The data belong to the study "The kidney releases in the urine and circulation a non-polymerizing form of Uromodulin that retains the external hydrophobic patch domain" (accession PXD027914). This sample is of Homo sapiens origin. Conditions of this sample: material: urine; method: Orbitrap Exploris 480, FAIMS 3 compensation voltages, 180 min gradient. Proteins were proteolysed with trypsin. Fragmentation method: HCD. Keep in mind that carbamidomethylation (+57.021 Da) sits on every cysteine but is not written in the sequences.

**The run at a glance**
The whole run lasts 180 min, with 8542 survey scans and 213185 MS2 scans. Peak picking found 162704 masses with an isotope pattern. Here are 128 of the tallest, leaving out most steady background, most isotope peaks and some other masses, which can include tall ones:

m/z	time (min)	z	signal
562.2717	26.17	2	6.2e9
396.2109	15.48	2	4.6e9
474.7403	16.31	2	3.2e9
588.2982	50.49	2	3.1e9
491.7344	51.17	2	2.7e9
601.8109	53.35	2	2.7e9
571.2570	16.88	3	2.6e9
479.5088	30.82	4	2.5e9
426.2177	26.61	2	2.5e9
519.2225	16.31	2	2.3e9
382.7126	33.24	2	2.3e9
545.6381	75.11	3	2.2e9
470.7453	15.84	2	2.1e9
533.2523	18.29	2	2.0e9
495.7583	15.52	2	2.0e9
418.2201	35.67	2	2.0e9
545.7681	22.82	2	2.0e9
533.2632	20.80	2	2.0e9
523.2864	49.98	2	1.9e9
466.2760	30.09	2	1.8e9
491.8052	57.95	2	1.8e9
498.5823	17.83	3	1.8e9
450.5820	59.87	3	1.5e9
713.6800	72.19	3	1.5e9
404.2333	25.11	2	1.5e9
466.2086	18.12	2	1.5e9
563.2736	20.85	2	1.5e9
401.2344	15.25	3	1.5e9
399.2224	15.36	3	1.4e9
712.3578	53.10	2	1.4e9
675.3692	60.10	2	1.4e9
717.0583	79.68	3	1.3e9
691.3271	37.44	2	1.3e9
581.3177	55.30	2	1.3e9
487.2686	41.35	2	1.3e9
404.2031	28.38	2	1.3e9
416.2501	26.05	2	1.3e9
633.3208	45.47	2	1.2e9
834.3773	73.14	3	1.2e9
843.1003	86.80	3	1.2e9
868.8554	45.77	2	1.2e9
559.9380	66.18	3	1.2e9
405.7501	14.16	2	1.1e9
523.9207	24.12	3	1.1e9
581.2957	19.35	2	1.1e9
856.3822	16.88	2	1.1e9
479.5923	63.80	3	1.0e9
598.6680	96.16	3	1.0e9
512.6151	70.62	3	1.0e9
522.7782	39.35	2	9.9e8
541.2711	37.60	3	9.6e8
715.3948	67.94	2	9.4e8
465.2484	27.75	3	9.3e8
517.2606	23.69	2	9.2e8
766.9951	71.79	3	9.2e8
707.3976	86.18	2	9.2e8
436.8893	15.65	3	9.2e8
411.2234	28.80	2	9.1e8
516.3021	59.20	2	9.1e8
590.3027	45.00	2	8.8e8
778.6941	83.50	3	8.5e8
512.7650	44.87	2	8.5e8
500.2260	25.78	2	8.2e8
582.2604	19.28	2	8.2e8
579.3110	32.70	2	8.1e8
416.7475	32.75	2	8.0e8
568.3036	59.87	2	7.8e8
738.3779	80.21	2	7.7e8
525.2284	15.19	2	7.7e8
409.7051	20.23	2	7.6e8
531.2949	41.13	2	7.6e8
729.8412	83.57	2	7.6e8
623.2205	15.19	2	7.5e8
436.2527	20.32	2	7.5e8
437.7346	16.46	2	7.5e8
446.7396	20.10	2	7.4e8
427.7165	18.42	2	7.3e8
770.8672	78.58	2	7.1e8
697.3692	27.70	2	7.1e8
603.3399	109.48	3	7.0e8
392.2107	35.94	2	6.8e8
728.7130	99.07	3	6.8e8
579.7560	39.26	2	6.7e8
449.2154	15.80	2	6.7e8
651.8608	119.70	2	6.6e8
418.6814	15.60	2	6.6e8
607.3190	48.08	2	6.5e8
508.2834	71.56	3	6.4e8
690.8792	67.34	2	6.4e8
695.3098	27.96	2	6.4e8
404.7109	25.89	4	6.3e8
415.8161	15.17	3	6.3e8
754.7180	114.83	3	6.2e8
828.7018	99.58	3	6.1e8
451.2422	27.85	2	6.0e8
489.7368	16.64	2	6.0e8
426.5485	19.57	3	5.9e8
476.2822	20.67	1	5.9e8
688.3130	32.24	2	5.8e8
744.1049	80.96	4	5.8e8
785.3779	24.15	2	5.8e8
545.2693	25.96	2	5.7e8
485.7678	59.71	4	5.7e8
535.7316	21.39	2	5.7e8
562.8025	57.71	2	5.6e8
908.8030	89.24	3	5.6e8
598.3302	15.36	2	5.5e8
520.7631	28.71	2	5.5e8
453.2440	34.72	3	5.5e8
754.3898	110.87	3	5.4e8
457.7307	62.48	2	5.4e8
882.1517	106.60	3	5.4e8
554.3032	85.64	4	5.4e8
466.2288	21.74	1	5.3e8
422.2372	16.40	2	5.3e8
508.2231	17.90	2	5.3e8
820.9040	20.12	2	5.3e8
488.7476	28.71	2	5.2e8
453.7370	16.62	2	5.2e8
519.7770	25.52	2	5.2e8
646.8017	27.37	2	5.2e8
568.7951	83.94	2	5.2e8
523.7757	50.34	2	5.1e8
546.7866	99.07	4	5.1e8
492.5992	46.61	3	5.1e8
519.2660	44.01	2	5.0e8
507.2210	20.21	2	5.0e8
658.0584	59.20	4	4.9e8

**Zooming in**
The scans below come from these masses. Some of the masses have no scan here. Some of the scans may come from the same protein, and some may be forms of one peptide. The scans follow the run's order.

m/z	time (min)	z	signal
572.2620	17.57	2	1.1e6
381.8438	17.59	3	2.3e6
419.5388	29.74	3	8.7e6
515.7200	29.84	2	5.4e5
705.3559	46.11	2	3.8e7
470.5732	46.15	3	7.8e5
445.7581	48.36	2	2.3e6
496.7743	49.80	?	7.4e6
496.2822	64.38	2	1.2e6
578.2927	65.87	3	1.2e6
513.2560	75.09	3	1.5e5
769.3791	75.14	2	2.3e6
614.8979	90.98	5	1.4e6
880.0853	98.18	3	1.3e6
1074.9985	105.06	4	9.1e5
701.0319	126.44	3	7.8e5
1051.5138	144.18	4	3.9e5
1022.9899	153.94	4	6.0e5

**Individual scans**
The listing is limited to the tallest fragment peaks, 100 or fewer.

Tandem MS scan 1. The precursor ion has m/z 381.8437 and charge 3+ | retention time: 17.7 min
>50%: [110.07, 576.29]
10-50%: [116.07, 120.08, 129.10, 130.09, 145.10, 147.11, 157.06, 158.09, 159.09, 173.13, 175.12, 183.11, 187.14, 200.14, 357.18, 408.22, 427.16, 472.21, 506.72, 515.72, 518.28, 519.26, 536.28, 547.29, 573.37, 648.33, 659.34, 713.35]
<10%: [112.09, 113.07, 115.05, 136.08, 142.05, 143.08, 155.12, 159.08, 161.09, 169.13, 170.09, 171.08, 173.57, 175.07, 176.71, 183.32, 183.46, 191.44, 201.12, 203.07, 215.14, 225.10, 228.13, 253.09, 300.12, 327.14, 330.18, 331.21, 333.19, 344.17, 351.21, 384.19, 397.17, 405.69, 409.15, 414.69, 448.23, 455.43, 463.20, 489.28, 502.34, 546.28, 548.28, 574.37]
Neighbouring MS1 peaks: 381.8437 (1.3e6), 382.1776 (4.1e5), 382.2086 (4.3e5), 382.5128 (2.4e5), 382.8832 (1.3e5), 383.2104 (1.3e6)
Top candidate: LSDDHGASWR 0.99
Fragment assignments:
110.07	immonium H
112.09	immonium R-NH3
158.09	y1-NH3
159.08	AS internal
159.09	immonium W
173.13	a2
175.07	SD-CO internal
175.12	y1
183.11	b2-H2O
201.12	b2
203.07	SD internal
225.10	DH-CO internal
253.09	DH internal
344.17	y2-NH3
357.18	y6++
405.69	y7-H2O++
414.69	y7++
448.23	y3
463.20	y8-H2O++
472.21	y8++
506.72	y9-H2O++
515.72	y9++
576.29	y5
713.35	y6

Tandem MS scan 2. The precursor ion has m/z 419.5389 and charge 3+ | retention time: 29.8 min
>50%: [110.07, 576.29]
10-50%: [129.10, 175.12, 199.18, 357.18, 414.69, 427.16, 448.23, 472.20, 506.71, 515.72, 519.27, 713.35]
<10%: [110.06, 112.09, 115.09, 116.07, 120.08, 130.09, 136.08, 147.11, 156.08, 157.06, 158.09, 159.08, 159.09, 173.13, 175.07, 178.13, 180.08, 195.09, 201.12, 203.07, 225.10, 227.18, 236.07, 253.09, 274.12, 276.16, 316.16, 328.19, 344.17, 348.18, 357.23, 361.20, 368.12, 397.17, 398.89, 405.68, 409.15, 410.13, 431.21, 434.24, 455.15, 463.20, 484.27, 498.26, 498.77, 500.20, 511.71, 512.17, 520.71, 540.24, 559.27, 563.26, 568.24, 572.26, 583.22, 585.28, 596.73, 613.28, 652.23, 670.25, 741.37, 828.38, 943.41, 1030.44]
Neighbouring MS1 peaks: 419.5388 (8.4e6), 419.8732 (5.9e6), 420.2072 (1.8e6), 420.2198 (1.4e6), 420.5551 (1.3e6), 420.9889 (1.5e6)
Against scan 1, the neutral mass is about 113.09 Da heavier. Shared peaks include scan 1's y1, y3, y5, y6, y6++, y7++, y8++ and y9++.
Top candidate: LLSDDHGASWR 0.99
Fragment assignments:
110.07	immonium H
112.09	immonium R-NH3
158.09	y1-NH3
159.08	AS internal
159.09	immonium W
173.13	LS-CO internal
175.07	SD-CO internal
175.12	y1
195.09	HG internal
199.18	a2
201.12	LS internal
203.07	SD internal
225.10	DH-CO internal
227.18	b2
253.09	DH internal
274.12	SW internal
344.17	y2-NH3
348.18	y6-H2O++
357.18	y6++
361.20	y2
368.12	DDH internal
405.68	y7-H2O++
414.69	y7++
431.21	y3-NH3
448.23	y3
455.15	SDDH internal
463.20	y8-H2O++
472.20	y8++
506.71	y9-H2O++
515.72	y9++
519.27	y4
563.26	y10-H2O++
572.26	y10++
576.29	y5
713.35	y6
828.38	y7
943.41	y8
1030.44	y9

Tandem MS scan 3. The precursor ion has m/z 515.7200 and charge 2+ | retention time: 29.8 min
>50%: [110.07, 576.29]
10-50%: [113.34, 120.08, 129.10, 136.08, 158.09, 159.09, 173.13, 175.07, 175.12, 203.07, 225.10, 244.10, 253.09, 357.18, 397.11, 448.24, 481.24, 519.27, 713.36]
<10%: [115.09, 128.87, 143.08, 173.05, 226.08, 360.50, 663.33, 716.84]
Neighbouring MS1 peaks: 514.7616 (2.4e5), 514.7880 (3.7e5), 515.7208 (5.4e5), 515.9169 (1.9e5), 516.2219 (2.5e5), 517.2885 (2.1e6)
Compared with scan 1, this peptide measures about 113.08 Da lighter. Recurring here: that scan's y1, y3, y5, y6 and y6++.
Top candidate: SDDHGASWR 0.99
Fragment assignments:
110.07	immonium H
158.09	y1-NH3
159.09	immonium W
175.07	a2
175.12	y1
203.07	b2
225.10	DH-CO internal
253.09	DH internal
357.18	y6++
448.24	y3
519.27	y4
576.29	y5
713.36	y6

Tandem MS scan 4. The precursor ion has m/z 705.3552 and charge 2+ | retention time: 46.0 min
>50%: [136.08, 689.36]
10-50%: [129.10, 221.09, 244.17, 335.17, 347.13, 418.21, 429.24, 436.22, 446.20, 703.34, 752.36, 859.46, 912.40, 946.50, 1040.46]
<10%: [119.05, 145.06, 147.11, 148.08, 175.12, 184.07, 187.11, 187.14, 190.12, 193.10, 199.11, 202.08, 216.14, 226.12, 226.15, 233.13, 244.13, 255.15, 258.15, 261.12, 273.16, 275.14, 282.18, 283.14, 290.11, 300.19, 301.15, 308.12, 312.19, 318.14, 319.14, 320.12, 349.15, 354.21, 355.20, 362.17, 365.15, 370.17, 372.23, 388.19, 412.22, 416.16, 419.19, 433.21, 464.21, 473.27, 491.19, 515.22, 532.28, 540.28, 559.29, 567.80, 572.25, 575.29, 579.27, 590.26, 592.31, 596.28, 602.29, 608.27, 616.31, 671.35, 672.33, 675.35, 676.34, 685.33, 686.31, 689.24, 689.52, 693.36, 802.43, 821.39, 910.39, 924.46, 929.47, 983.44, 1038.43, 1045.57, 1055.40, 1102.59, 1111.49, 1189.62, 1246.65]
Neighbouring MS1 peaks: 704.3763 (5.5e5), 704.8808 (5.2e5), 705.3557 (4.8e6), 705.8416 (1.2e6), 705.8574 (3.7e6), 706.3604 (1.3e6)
Top candidate: YGSGVSGIPYGQPK 0.99
Fragment assignments:
129.10	y1-H2O
136.08	immonium Y
145.06	GS internal
147.11	y1
184.07	GSG-H2O internal
193.10	a2
202.08	GSG internal
221.09	b2
226.12	QP internal
226.15	y2-H2O
233.13	PY-CO internal
244.13	SGV internal
244.17	y2
258.15	SGI internal
261.12	PY internal
283.14	GQP internal
290.11	b3-H2O
301.15	GSGV internal
308.12	b3
318.14	PYG internal
347.13	b4-H2O
349.15	YGQ internal
354.21	y3-H2O
355.20	y3-NH3
365.15	b4
372.23	y3
412.22	y4-NH3
429.24	y4
436.22	a5
446.20	b5-H2O
464.21	b5
575.29	y5-NH3
590.26	b7-H2O
592.31	y5
608.27	b7
672.33	y6-NH3
689.36	y6
703.34	b8-H2O
859.46	y8
929.47	y9-NH3
946.50	y9
1045.57	y10
1102.59	y11
1189.62	y12
1246.65	y13
Likely interfering peptide: VSLAGACGVGGYGSR [z=2] - y1 175.12, b2 187.11, b3 300.19, y6 596.28, y8 752.36, y9 912.40, y11 1040.46, y12 1111.49

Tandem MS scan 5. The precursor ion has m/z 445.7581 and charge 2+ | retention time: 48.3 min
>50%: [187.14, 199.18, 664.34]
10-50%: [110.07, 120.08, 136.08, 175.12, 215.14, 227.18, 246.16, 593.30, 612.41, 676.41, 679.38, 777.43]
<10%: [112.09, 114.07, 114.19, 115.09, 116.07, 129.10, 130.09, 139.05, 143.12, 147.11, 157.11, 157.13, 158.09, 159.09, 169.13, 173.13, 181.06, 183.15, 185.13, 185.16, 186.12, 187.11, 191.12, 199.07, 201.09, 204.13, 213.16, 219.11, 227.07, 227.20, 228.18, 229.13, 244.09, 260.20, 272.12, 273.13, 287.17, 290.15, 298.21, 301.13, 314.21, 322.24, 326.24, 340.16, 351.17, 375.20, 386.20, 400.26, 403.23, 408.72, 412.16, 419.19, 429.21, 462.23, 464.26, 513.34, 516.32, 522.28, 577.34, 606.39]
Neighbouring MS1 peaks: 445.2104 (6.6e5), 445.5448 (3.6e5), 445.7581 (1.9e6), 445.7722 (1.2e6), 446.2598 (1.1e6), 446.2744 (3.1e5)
Top candidate: LLAFAEAR 0.98
Fragment assignments:
112.09	immonium R-NH3
120.08	immonium F
157.11	y1-H2O
157.13	LA-CO internal
158.09	y1-NH3
175.12	y1
185.13	LA internal
191.12	AF-CO internal
199.18	a2
201.09	AE internal
219.11	AF internal
227.18	b2
228.18	b2 13C
229.13	y2-NH3
246.16	y2
272.12	AEA internal
290.15	AFA internal
298.21	b3
375.20	y3
403.23	LAFA internal
419.19	AFAE internal
429.21	y4-NH3
516.32	b5
593.30	y5
664.34	y6
777.43	y7

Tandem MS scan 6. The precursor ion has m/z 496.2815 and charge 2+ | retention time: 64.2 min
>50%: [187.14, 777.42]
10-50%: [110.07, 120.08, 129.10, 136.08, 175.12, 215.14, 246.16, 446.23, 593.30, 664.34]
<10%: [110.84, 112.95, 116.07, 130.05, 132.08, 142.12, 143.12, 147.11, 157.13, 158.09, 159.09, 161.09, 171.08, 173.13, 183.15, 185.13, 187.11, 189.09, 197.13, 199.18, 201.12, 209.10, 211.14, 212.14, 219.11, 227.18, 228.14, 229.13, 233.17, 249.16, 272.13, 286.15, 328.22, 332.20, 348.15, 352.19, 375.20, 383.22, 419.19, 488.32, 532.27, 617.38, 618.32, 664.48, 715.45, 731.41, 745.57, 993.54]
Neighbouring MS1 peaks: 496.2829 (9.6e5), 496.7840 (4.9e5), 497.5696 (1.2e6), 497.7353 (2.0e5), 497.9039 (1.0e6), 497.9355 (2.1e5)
Against scan 5, this peptide measures about 101.05 Da heavier. Recurring here: scan 5's y1, y2, y3, y5, y6 and y7. Shifted by that mass: scan 5's b2 to 328.22 (b3 here).
Top candidate: TLLAFAEAR 0.99
Fragment assignments:
120.08	immonium F
157.13	LA-CO internal
158.09	y1-NH3
175.12	y1
185.13	LA internal
187.14	a2
197.13	b2-H2O
199.18	LL-CO internal
215.14	b2
219.11	AF internal
227.18	LL internal
229.13	y2-NH3
246.16	y2
328.22	b3
332.20	LAF internal
348.15	FAE internal
375.20	y3
419.19	AFAE internal
446.23	y4
593.30	y5
664.34	y6
777.42	y7

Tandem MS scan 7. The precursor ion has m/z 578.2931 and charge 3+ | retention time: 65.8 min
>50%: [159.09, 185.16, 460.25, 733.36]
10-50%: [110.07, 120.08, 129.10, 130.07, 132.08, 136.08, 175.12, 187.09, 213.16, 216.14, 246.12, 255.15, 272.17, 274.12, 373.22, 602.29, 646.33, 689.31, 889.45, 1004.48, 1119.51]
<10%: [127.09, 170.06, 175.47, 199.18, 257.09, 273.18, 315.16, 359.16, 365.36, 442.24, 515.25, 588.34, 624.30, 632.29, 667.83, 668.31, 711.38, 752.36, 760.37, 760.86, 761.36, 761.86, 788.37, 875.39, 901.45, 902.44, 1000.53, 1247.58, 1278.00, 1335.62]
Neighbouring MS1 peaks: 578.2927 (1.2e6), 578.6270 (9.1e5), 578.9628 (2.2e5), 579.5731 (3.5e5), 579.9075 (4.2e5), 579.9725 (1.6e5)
Top candidate: LVWSKDDGVSWSTPR 0.99
Fragment assignments:
159.09	immonium W
175.12	y1
185.16	a2
213.16	b2
216.14	SK internal
246.12	WS-CO internal
255.15	y2-NH3
272.17	y2
274.12	WS internal
315.16	y5-NH3++
359.16	KDD internal
373.22	y3
442.24	y4-H2O
460.25	y4
624.30	y11++
646.33	y5
667.83	y12++
711.38	b6-H2O
733.36	y6
752.36	y13-NH3++
760.86	y13++
761.36	y13++ 13C
761.86	y13++ 13C2
889.45	y8
901.45	b8
1004.48	y9
1119.51	y10

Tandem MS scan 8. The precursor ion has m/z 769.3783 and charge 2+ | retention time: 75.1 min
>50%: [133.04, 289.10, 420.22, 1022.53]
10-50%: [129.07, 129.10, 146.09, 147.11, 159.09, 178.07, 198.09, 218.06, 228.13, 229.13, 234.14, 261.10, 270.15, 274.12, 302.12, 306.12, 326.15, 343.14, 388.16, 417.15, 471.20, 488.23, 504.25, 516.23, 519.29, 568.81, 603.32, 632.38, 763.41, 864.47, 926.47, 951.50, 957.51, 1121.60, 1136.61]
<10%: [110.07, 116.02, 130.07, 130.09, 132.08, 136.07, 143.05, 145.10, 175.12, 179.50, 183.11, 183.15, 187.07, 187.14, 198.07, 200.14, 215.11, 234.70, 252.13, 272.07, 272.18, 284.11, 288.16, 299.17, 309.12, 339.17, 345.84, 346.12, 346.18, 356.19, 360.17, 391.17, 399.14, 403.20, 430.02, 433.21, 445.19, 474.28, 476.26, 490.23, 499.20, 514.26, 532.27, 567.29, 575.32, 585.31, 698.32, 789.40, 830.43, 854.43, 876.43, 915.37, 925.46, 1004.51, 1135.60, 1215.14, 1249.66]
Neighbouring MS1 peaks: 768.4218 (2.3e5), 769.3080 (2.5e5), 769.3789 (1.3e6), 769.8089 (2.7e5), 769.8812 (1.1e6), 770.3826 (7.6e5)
Top candidate: AGCQVASTMLVWSK 0.99
Fragment assignments:
129.07	b2
129.10	y1-H2O
130.09	y1-NH3
133.04	immonium C(cam)
147.11	y1
159.09	immonium W
200.14	QV-CO internal
218.06	GC internal
228.13	QV internal
234.14	y2
261.10	a3
274.12	WS internal
289.10	b3
299.17	QVA internal
346.12	GCQ internal
391.17	ASTM internal
399.14	b4-H2O
403.20	y3-NH3
417.15	b4
420.22	y3
433.21	STML internal
445.19	GCQV internal
476.26	y8++
488.23	a5
499.20	b5-NH3
516.23	b5
519.29	y4
632.38	y5
763.41	y6
864.47	y7
951.50	y8
1004.51	y9-H2O
1022.53	y9
1121.60	y10
1249.66	y11

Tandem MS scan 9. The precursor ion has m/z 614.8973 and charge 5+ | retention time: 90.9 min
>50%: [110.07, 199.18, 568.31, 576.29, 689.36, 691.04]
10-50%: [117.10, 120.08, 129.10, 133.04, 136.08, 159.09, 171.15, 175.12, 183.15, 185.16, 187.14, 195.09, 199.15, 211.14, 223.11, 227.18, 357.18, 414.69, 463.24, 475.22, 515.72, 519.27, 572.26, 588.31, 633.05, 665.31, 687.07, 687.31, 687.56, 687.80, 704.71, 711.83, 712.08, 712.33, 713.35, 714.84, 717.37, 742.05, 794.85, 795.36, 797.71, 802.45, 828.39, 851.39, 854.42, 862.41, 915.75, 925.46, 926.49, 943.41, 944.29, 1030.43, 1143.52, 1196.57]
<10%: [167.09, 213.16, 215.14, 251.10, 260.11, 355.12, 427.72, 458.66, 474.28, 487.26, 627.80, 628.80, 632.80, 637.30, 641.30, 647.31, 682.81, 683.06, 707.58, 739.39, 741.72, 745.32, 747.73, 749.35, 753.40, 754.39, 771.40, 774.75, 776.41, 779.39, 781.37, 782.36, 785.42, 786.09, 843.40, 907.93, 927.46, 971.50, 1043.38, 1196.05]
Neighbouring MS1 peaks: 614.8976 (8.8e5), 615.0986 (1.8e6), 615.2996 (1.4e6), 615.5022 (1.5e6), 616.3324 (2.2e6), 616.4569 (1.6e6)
Compared with scan 2, this peptide measures about 1813.86 Da heavier. Shared peaks include scan 2's y5, y6, y6++, y7++, y8, y9, y9++ and y10++.
Top candidate: LIVCGHGTLERDGVFCLLSDDHGASWR 0.99
Fragment assignments:
110.07	immonium H
120.08	immonium F
133.04	immonium C(cam)
159.09	immonium W
175.12	y1
199.18	a2
227.18	b2
355.12	CGH internal
357.18	y6++
414.69	y7++
515.72	y9++
519.27	y4
572.26	y10++
576.29	y5
628.80	y11++
713.35	y6
754.39	b14++
782.36	y13++
797.71	y21+++
843.40	y22+++
851.39	b23+++
862.41	y23+++
907.93	b16++
915.75	y24+++
943.41	y8
1030.43	y9
1143.52	y10
1196.05	y21++

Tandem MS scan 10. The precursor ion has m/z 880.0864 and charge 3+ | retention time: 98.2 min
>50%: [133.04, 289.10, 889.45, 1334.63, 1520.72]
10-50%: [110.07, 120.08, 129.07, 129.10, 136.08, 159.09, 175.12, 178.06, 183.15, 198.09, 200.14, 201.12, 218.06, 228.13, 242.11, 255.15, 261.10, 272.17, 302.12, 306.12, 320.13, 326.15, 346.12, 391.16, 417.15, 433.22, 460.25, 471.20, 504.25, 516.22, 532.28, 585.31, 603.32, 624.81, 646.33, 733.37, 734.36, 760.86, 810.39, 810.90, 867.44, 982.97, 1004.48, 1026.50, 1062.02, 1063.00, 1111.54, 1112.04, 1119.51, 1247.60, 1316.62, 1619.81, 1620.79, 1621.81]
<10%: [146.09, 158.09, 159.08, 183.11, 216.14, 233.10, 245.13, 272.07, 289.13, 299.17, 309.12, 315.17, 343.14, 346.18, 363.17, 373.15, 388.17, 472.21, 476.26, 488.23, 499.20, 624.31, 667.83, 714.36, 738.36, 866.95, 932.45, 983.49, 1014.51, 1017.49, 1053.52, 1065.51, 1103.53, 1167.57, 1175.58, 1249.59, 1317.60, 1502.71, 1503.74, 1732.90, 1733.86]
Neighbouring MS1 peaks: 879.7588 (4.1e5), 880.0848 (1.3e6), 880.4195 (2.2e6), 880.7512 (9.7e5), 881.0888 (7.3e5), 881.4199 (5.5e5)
Compared with scan 7, the neutral mass is about 905.38 Da heavier. Recurring here: that scan's y5, y6, y8, y9, y10, y11++, y12++ and y13++.
Top candidate: AGCQVASTMLVWSKDDGVSWSTPR 0.99
Fragment assignments:
129.07	b2
133.04	immonium C(cam)
158.09	y1-NH3
159.08	AS internal
159.09	immonium W
175.12	y1
200.14	QV-CO internal
216.14	SK internal
218.06	GC internal
228.13	QV internal
233.10	TM internal
245.13	ML internal
255.15	y2-NH3
261.10	a3
272.17	y2
289.10	b3
299.17	QVA internal
302.12	STM-H2O internal
320.13	STM internal
346.12	GCQ internal
388.17	CQV internal
391.16	ASTM internal
417.15	b4
433.22	STML internal
460.25	y4
488.23	a5
499.20	b5-NH3
516.22	b5
624.31	y11++
624.81	y11++ 13C
646.33	y5
667.83	y12++
733.37	y6
760.86	y13++
810.39	y14++
866.95	y15++
867.44	y15++ 13C
889.45	y8
932.45	y16++
1004.48	y9
1017.49	y18-H2O++
1026.50	y18++
1062.02	y19++
1111.54	y20++
1112.04	y20++ 13C
1119.51	y10
1175.58	y21++
1247.60	y11
1316.62	y12-H2O
1317.60	y12-NH3
1334.63	y12
1502.71	b14-NH3
1520.72	y13

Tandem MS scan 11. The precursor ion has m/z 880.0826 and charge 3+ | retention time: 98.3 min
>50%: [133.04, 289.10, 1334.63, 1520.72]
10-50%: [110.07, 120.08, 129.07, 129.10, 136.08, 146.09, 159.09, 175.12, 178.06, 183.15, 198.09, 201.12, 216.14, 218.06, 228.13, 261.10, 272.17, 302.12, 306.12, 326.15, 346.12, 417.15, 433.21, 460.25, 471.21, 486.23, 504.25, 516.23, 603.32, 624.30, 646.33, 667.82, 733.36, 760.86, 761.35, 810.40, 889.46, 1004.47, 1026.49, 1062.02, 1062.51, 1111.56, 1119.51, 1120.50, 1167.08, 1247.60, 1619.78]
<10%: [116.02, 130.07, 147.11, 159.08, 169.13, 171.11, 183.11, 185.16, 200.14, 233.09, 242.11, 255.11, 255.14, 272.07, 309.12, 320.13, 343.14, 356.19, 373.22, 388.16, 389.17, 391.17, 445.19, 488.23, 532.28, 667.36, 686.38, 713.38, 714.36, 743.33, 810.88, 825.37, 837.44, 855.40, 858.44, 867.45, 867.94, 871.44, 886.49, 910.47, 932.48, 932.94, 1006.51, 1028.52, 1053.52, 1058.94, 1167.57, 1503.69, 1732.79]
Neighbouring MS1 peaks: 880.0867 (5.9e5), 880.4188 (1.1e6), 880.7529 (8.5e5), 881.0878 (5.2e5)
Same precursor as scan 10 and at about the same time. Recurring here: that scan's y12, y12++, y13, y13++, y14++, y18++, y19++ and y20++.
Top candidate: AGCQVASTMLVWSKDDGVSWSTPR 0.99
Fragment assignments:
129.07	b2
133.04	immonium C(cam)
159.08	AS internal
159.09	immonium W
171.11	VA internal
175.12	y1
200.14	QV-CO internal
216.14	SK internal
218.06	GC internal
228.13	QV internal
233.09	TM internal
255.14	y2-NH3
261.10	a3
272.17	y2
289.10	b3
302.12	STM-H2O internal
320.13	STM internal
346.12	GCQ internal
356.19	y3-NH3
373.22	y3
388.16	CQV internal
391.17	ASTM internal
417.15	b4
433.21	STML internal
445.19	GCQV internal
460.25	y4
488.23	a5
516.23	b5
624.30	y11++
646.33	y5
667.82	y12++
733.36	y6
760.86	y13++
761.35	y13++ 13C
810.40	y14++
858.44	y15-NH3++
871.44	y8-H2O
889.46	y8
1004.47	y9
1026.49	y18++
1053.52	y19-NH3++
1062.02	y19++
1111.56	y20++
1119.51	y10
1167.08	y21-NH3++
1247.60	y11
1334.63	y12
1503.69	y13-NH3
1520.72	y13
1619.78	y14
1732.79	b16-NH3

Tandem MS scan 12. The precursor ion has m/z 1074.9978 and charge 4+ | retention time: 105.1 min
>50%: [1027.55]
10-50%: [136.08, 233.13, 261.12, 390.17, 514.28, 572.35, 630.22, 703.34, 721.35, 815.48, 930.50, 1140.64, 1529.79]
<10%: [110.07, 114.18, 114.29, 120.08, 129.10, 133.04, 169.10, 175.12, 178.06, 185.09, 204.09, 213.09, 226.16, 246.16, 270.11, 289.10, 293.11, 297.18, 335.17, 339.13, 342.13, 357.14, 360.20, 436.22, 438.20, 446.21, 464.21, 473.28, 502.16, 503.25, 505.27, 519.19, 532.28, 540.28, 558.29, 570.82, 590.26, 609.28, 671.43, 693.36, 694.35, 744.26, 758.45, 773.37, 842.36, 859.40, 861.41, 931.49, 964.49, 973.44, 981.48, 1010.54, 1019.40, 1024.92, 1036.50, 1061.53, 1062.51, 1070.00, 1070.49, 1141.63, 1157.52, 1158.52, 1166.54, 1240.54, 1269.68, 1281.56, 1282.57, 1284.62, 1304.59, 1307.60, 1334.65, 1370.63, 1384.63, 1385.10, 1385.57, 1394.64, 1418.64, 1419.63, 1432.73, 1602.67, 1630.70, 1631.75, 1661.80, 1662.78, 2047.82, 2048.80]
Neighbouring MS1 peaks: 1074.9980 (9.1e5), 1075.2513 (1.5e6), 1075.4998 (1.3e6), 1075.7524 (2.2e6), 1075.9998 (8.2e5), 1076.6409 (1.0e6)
Top candidate: YGSGVSGIPYGQPKQENDFNPDECQPYELPDGSVVINAR 0.99
Fragment assignments:
120.08	immonium F
133.04	immonium C(cam)
136.08	immonium Y
175.12	y1
185.09	PD-CO internal
213.09	PD internal
226.16	PK internal
233.13	PY-CO internal
246.16	y2
261.12	PY internal
270.11	PDG internal
289.10	CQ internal
293.11	YE internal
342.13	PDE internal
360.20	y3
390.17	PYE internal
436.22	a5
446.21	b5-H2O
464.21	b5
473.28	y4
502.16	PDEC internal
503.25	PYEL internal
505.27	y10-H2O++
514.28	y10++
570.82	y11++
572.35	y5
590.26	b7-H2O
630.22	PDECQ internal
671.43	y6
693.36	a8
703.34	b8-H2O
721.35	b8
758.45	y7
815.48	y8
930.50	y9
981.48	b10
1010.54	y10-NH3
1027.55	y10
1070.00	b20++
1070.49	p-H2O++++
1140.64	y11
1166.54	b12
1240.54	b23++
1269.68	y12
1432.73	y13
1529.79	y14
1631.75	b16-NH3

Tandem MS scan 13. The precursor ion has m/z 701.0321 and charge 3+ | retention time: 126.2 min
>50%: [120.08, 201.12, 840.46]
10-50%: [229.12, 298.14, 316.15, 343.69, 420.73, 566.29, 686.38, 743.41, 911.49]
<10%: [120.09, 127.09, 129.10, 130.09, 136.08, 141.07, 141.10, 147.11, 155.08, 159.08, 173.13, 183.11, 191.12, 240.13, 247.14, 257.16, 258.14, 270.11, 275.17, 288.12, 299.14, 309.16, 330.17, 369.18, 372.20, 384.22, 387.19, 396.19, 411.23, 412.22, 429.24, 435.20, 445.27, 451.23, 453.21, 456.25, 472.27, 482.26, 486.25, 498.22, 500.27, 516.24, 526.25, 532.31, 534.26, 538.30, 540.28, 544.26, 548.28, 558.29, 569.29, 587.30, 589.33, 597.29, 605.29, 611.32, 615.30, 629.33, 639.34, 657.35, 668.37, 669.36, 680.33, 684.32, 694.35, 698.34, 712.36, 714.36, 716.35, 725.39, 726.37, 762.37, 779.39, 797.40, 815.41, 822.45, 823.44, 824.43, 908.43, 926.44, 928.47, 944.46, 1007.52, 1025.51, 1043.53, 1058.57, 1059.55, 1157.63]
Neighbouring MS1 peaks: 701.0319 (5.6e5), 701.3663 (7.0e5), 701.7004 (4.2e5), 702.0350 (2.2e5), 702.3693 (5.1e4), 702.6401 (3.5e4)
Top candidate: N[Deamidated]LSLDIGTEVFAPGPGSGIQK 0.99
Fragment assignments:
120.08	immonium F
127.09	PG-CO internal
129.10	y1-H2O
130.09	y1-NH3
141.07	GT-H2O internal
147.11	y1
155.08	PG internal
159.08	GT internal
201.12	a2
229.12	b2
247.14	VF internal
257.16	y2-H2O
258.14	y2-NH3
270.11	GTE-H2O internal
275.17	y2
288.12	GTE internal
298.14	b3-H2O
299.14	GPGS internal
309.16	PGPG internal
316.15	b3
330.17	TEV internal
343.69	y7++
372.20	y8++
387.19	DIGT internal
396.19	PGPGS internal
411.23	b4-H2O
412.22	y9-NH3++
420.73	y9++
429.24	b4
445.27	y4
453.21	PGPGSG internal
456.25	y10++
526.25	b5-H2O
532.31	y5
544.26	b5
589.33	y6
639.34	b6-H2O
657.35	b6
668.37	y7-H2O
669.36	y7-NH3
686.38	y7
714.36	b7
725.39	y8-H2O
726.37	y8-NH3
743.41	y8
797.40	b8-H2O
815.41	b8
822.45	y9-H2O
823.44	y9-NH3
840.46	y9
911.49	y10
926.44	b9-H2O
928.47	y19-NH3++
944.46	b9
1025.51	b10-H2O
1043.53	b10
1058.57	y11
1157.63	y12

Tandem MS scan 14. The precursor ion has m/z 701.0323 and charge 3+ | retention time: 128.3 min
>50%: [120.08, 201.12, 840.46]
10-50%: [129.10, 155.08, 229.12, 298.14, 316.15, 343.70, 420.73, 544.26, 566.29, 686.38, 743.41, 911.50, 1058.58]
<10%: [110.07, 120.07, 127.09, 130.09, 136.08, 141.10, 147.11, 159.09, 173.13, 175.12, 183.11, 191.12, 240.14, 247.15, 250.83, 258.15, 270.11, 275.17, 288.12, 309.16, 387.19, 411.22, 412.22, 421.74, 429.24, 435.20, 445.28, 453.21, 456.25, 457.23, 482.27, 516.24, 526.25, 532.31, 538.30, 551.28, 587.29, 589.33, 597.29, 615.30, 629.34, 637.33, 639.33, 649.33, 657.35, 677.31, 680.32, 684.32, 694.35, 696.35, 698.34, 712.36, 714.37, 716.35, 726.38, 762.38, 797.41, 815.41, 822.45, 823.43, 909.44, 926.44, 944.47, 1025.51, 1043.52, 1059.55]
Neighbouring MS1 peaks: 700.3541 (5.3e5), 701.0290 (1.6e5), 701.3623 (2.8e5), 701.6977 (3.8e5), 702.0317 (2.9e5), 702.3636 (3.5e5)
Same precursor as scan 13, but 2 min later. Shared peaks include that scan's y7, y7++, y8, y9, y9++, y10, y10++ and y11.
Top candidate: N[Deamidated]LSLDIGTEVFAPGPGSGIQK 0.99
Fragment assignments:
120.08	immonium F
127.09	PG-CO internal
129.10	y1-H2O
130.09	y1-NH3
147.11	y1
155.08	PG internal
201.12	a2
229.12	b2
247.15	VF internal
258.15	y2-NH3
270.11	GTE-H2O internal
275.17	y2
288.12	GTE internal
298.14	b3-H2O
309.16	PGPG internal
316.15	b3
343.70	y7++
387.19	DIGT internal
411.22	b4-H2O
412.22	y9-NH3++
420.73	y9++
429.24	b4
445.28	y4
456.25	y10++
526.25	b5-H2O
532.31	y5
544.26	b5
589.33	y6
639.33	b6-H2O
657.35	b6
686.38	y7
696.35	b7-H2O
714.37	b7
726.38	y8-NH3
743.41	y8
797.41	b8-H2O
815.41	b8
822.45	y9-H2O
823.43	y9-NH3
840.46	y9
911.50	y10
926.44	b9-H2O
944.47	b9
1025.51	b10-H2O
1043.52	b10
1058.58	y11

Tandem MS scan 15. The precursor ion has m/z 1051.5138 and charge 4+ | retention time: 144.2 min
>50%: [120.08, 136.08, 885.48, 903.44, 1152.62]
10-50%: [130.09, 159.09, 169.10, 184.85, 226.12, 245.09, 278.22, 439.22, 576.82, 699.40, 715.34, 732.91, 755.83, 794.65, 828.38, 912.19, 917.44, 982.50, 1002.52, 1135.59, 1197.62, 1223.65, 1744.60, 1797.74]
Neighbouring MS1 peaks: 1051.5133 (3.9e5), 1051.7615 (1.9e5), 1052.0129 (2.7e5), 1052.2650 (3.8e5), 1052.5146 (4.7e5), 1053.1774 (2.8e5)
Top candidate: KETVQLWPGPSGYSSLATLEGSMDGEEQAPQLYVLYEK at M+2 0.60
Fragment assignments:
130.09	y1-NH3
136.08	immonium Y
159.09	immonium W
169.10	AP internal
226.12	PQ internal
439.22	y3
576.82	y9++
699.40	b6
885.48	b7
1135.59	y9-NH3
1152.62	y9
1223.65	b11

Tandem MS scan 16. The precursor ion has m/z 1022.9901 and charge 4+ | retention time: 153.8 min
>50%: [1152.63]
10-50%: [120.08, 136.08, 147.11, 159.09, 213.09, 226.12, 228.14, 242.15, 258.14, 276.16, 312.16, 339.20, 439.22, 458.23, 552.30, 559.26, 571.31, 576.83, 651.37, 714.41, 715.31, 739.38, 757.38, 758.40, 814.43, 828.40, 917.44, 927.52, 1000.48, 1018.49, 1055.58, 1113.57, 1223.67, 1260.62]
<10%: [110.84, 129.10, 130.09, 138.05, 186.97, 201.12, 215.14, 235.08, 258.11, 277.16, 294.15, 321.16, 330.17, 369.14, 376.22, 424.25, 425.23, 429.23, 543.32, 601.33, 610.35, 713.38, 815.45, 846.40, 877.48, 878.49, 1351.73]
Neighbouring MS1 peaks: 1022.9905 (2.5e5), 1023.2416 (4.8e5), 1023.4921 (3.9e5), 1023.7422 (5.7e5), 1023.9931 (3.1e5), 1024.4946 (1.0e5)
Top candidate: ETVQLWPGPSGYSSLATLEGSM[Oxidation]DGEEQAPQLYVLYEK 0.90
Fragment assignments:
129.10	y1-H2O
130.09	y1-NH3
136.08	immonium Y
147.11	y1
159.09	immonium W
201.12	TV internal
213.09	b2-H2O
215.14	TL internal
226.12	PQ internal
228.14	VQ internal
235.08	SM[Oxidation] internal
258.11	EQ internal
258.14	y2-H2O
276.16	y2
277.16	LY internal
312.16	b3-H2O
339.20	PQL internal
376.22	LYV internal
439.22	y3
458.23	b4
552.30	y4
559.26	PGPSGY internal
571.31	b5
576.83	y9++
601.33	PQLYV internal
651.37	y5
739.38	b6-H2O
757.38	b6
814.43	y6
927.52	y7
1018.49	p-H2O++++
1055.58	y8
1152.63	y9
1223.67	y10
1351.73	y11

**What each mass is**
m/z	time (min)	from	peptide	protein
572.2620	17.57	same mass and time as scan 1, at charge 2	LSDDHGASWR	NEU1
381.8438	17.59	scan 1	LSDDHGASWR	NEU1
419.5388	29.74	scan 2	LLSDDHGASWR	NEU1
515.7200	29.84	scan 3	SDDHGASWR	NEU1
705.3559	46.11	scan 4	YGSGVSGIPYGQPK	NEU1
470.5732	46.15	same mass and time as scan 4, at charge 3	YGSGVSGIPYGQPK	NEU1
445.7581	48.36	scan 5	LLAFAEAR	NEU1 (or a close relative)
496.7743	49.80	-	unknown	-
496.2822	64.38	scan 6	TLLAFAEAR	NEU1
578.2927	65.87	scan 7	LVWSKDDGVSWSTPR	NEU1
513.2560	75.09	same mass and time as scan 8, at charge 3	AGCQVASTMLVWSK	NEU1
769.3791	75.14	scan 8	AGCQVASTMLVWSK	NEU1
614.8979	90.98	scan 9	LIVCGHGTLERDGVFCLLSDDHGASWR	NEU1
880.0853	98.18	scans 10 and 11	AGCQVASTMLVWSKDDGVSWSTPR	NEU1
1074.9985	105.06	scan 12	YGSGVSGIPYGQPKQENDFNPDECQPYELPDGSVVINAR	NEU1
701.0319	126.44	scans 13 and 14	N[Deamidated]LSLDIGTEVFAPGPGSGIQK	NEU1
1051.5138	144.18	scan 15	KETVQLWPGPSGYSSLATLEGSMDGEEQAPQLYVLYEK at M+2 (uncertain)	NEU1, if the peptide is right
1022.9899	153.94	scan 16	ETVQLWPGPSGYSSLATLEGSM[Oxidation]DGEEQAPQLYVLYEK	NEU1

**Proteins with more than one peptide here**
- Scans 1, 2, 3, 4, 5, 6, 7, 8, 9, 10, 11, 12, 13, 14 and 16: 13 peptides of Sialidase-1 (NEU1, Q99519). These scans cover residues 89-97, 162-206, 215-280 and 359-395 of its 415 residues. 1 of the peptides could also come from a close relative. Scan 15 may belong here too.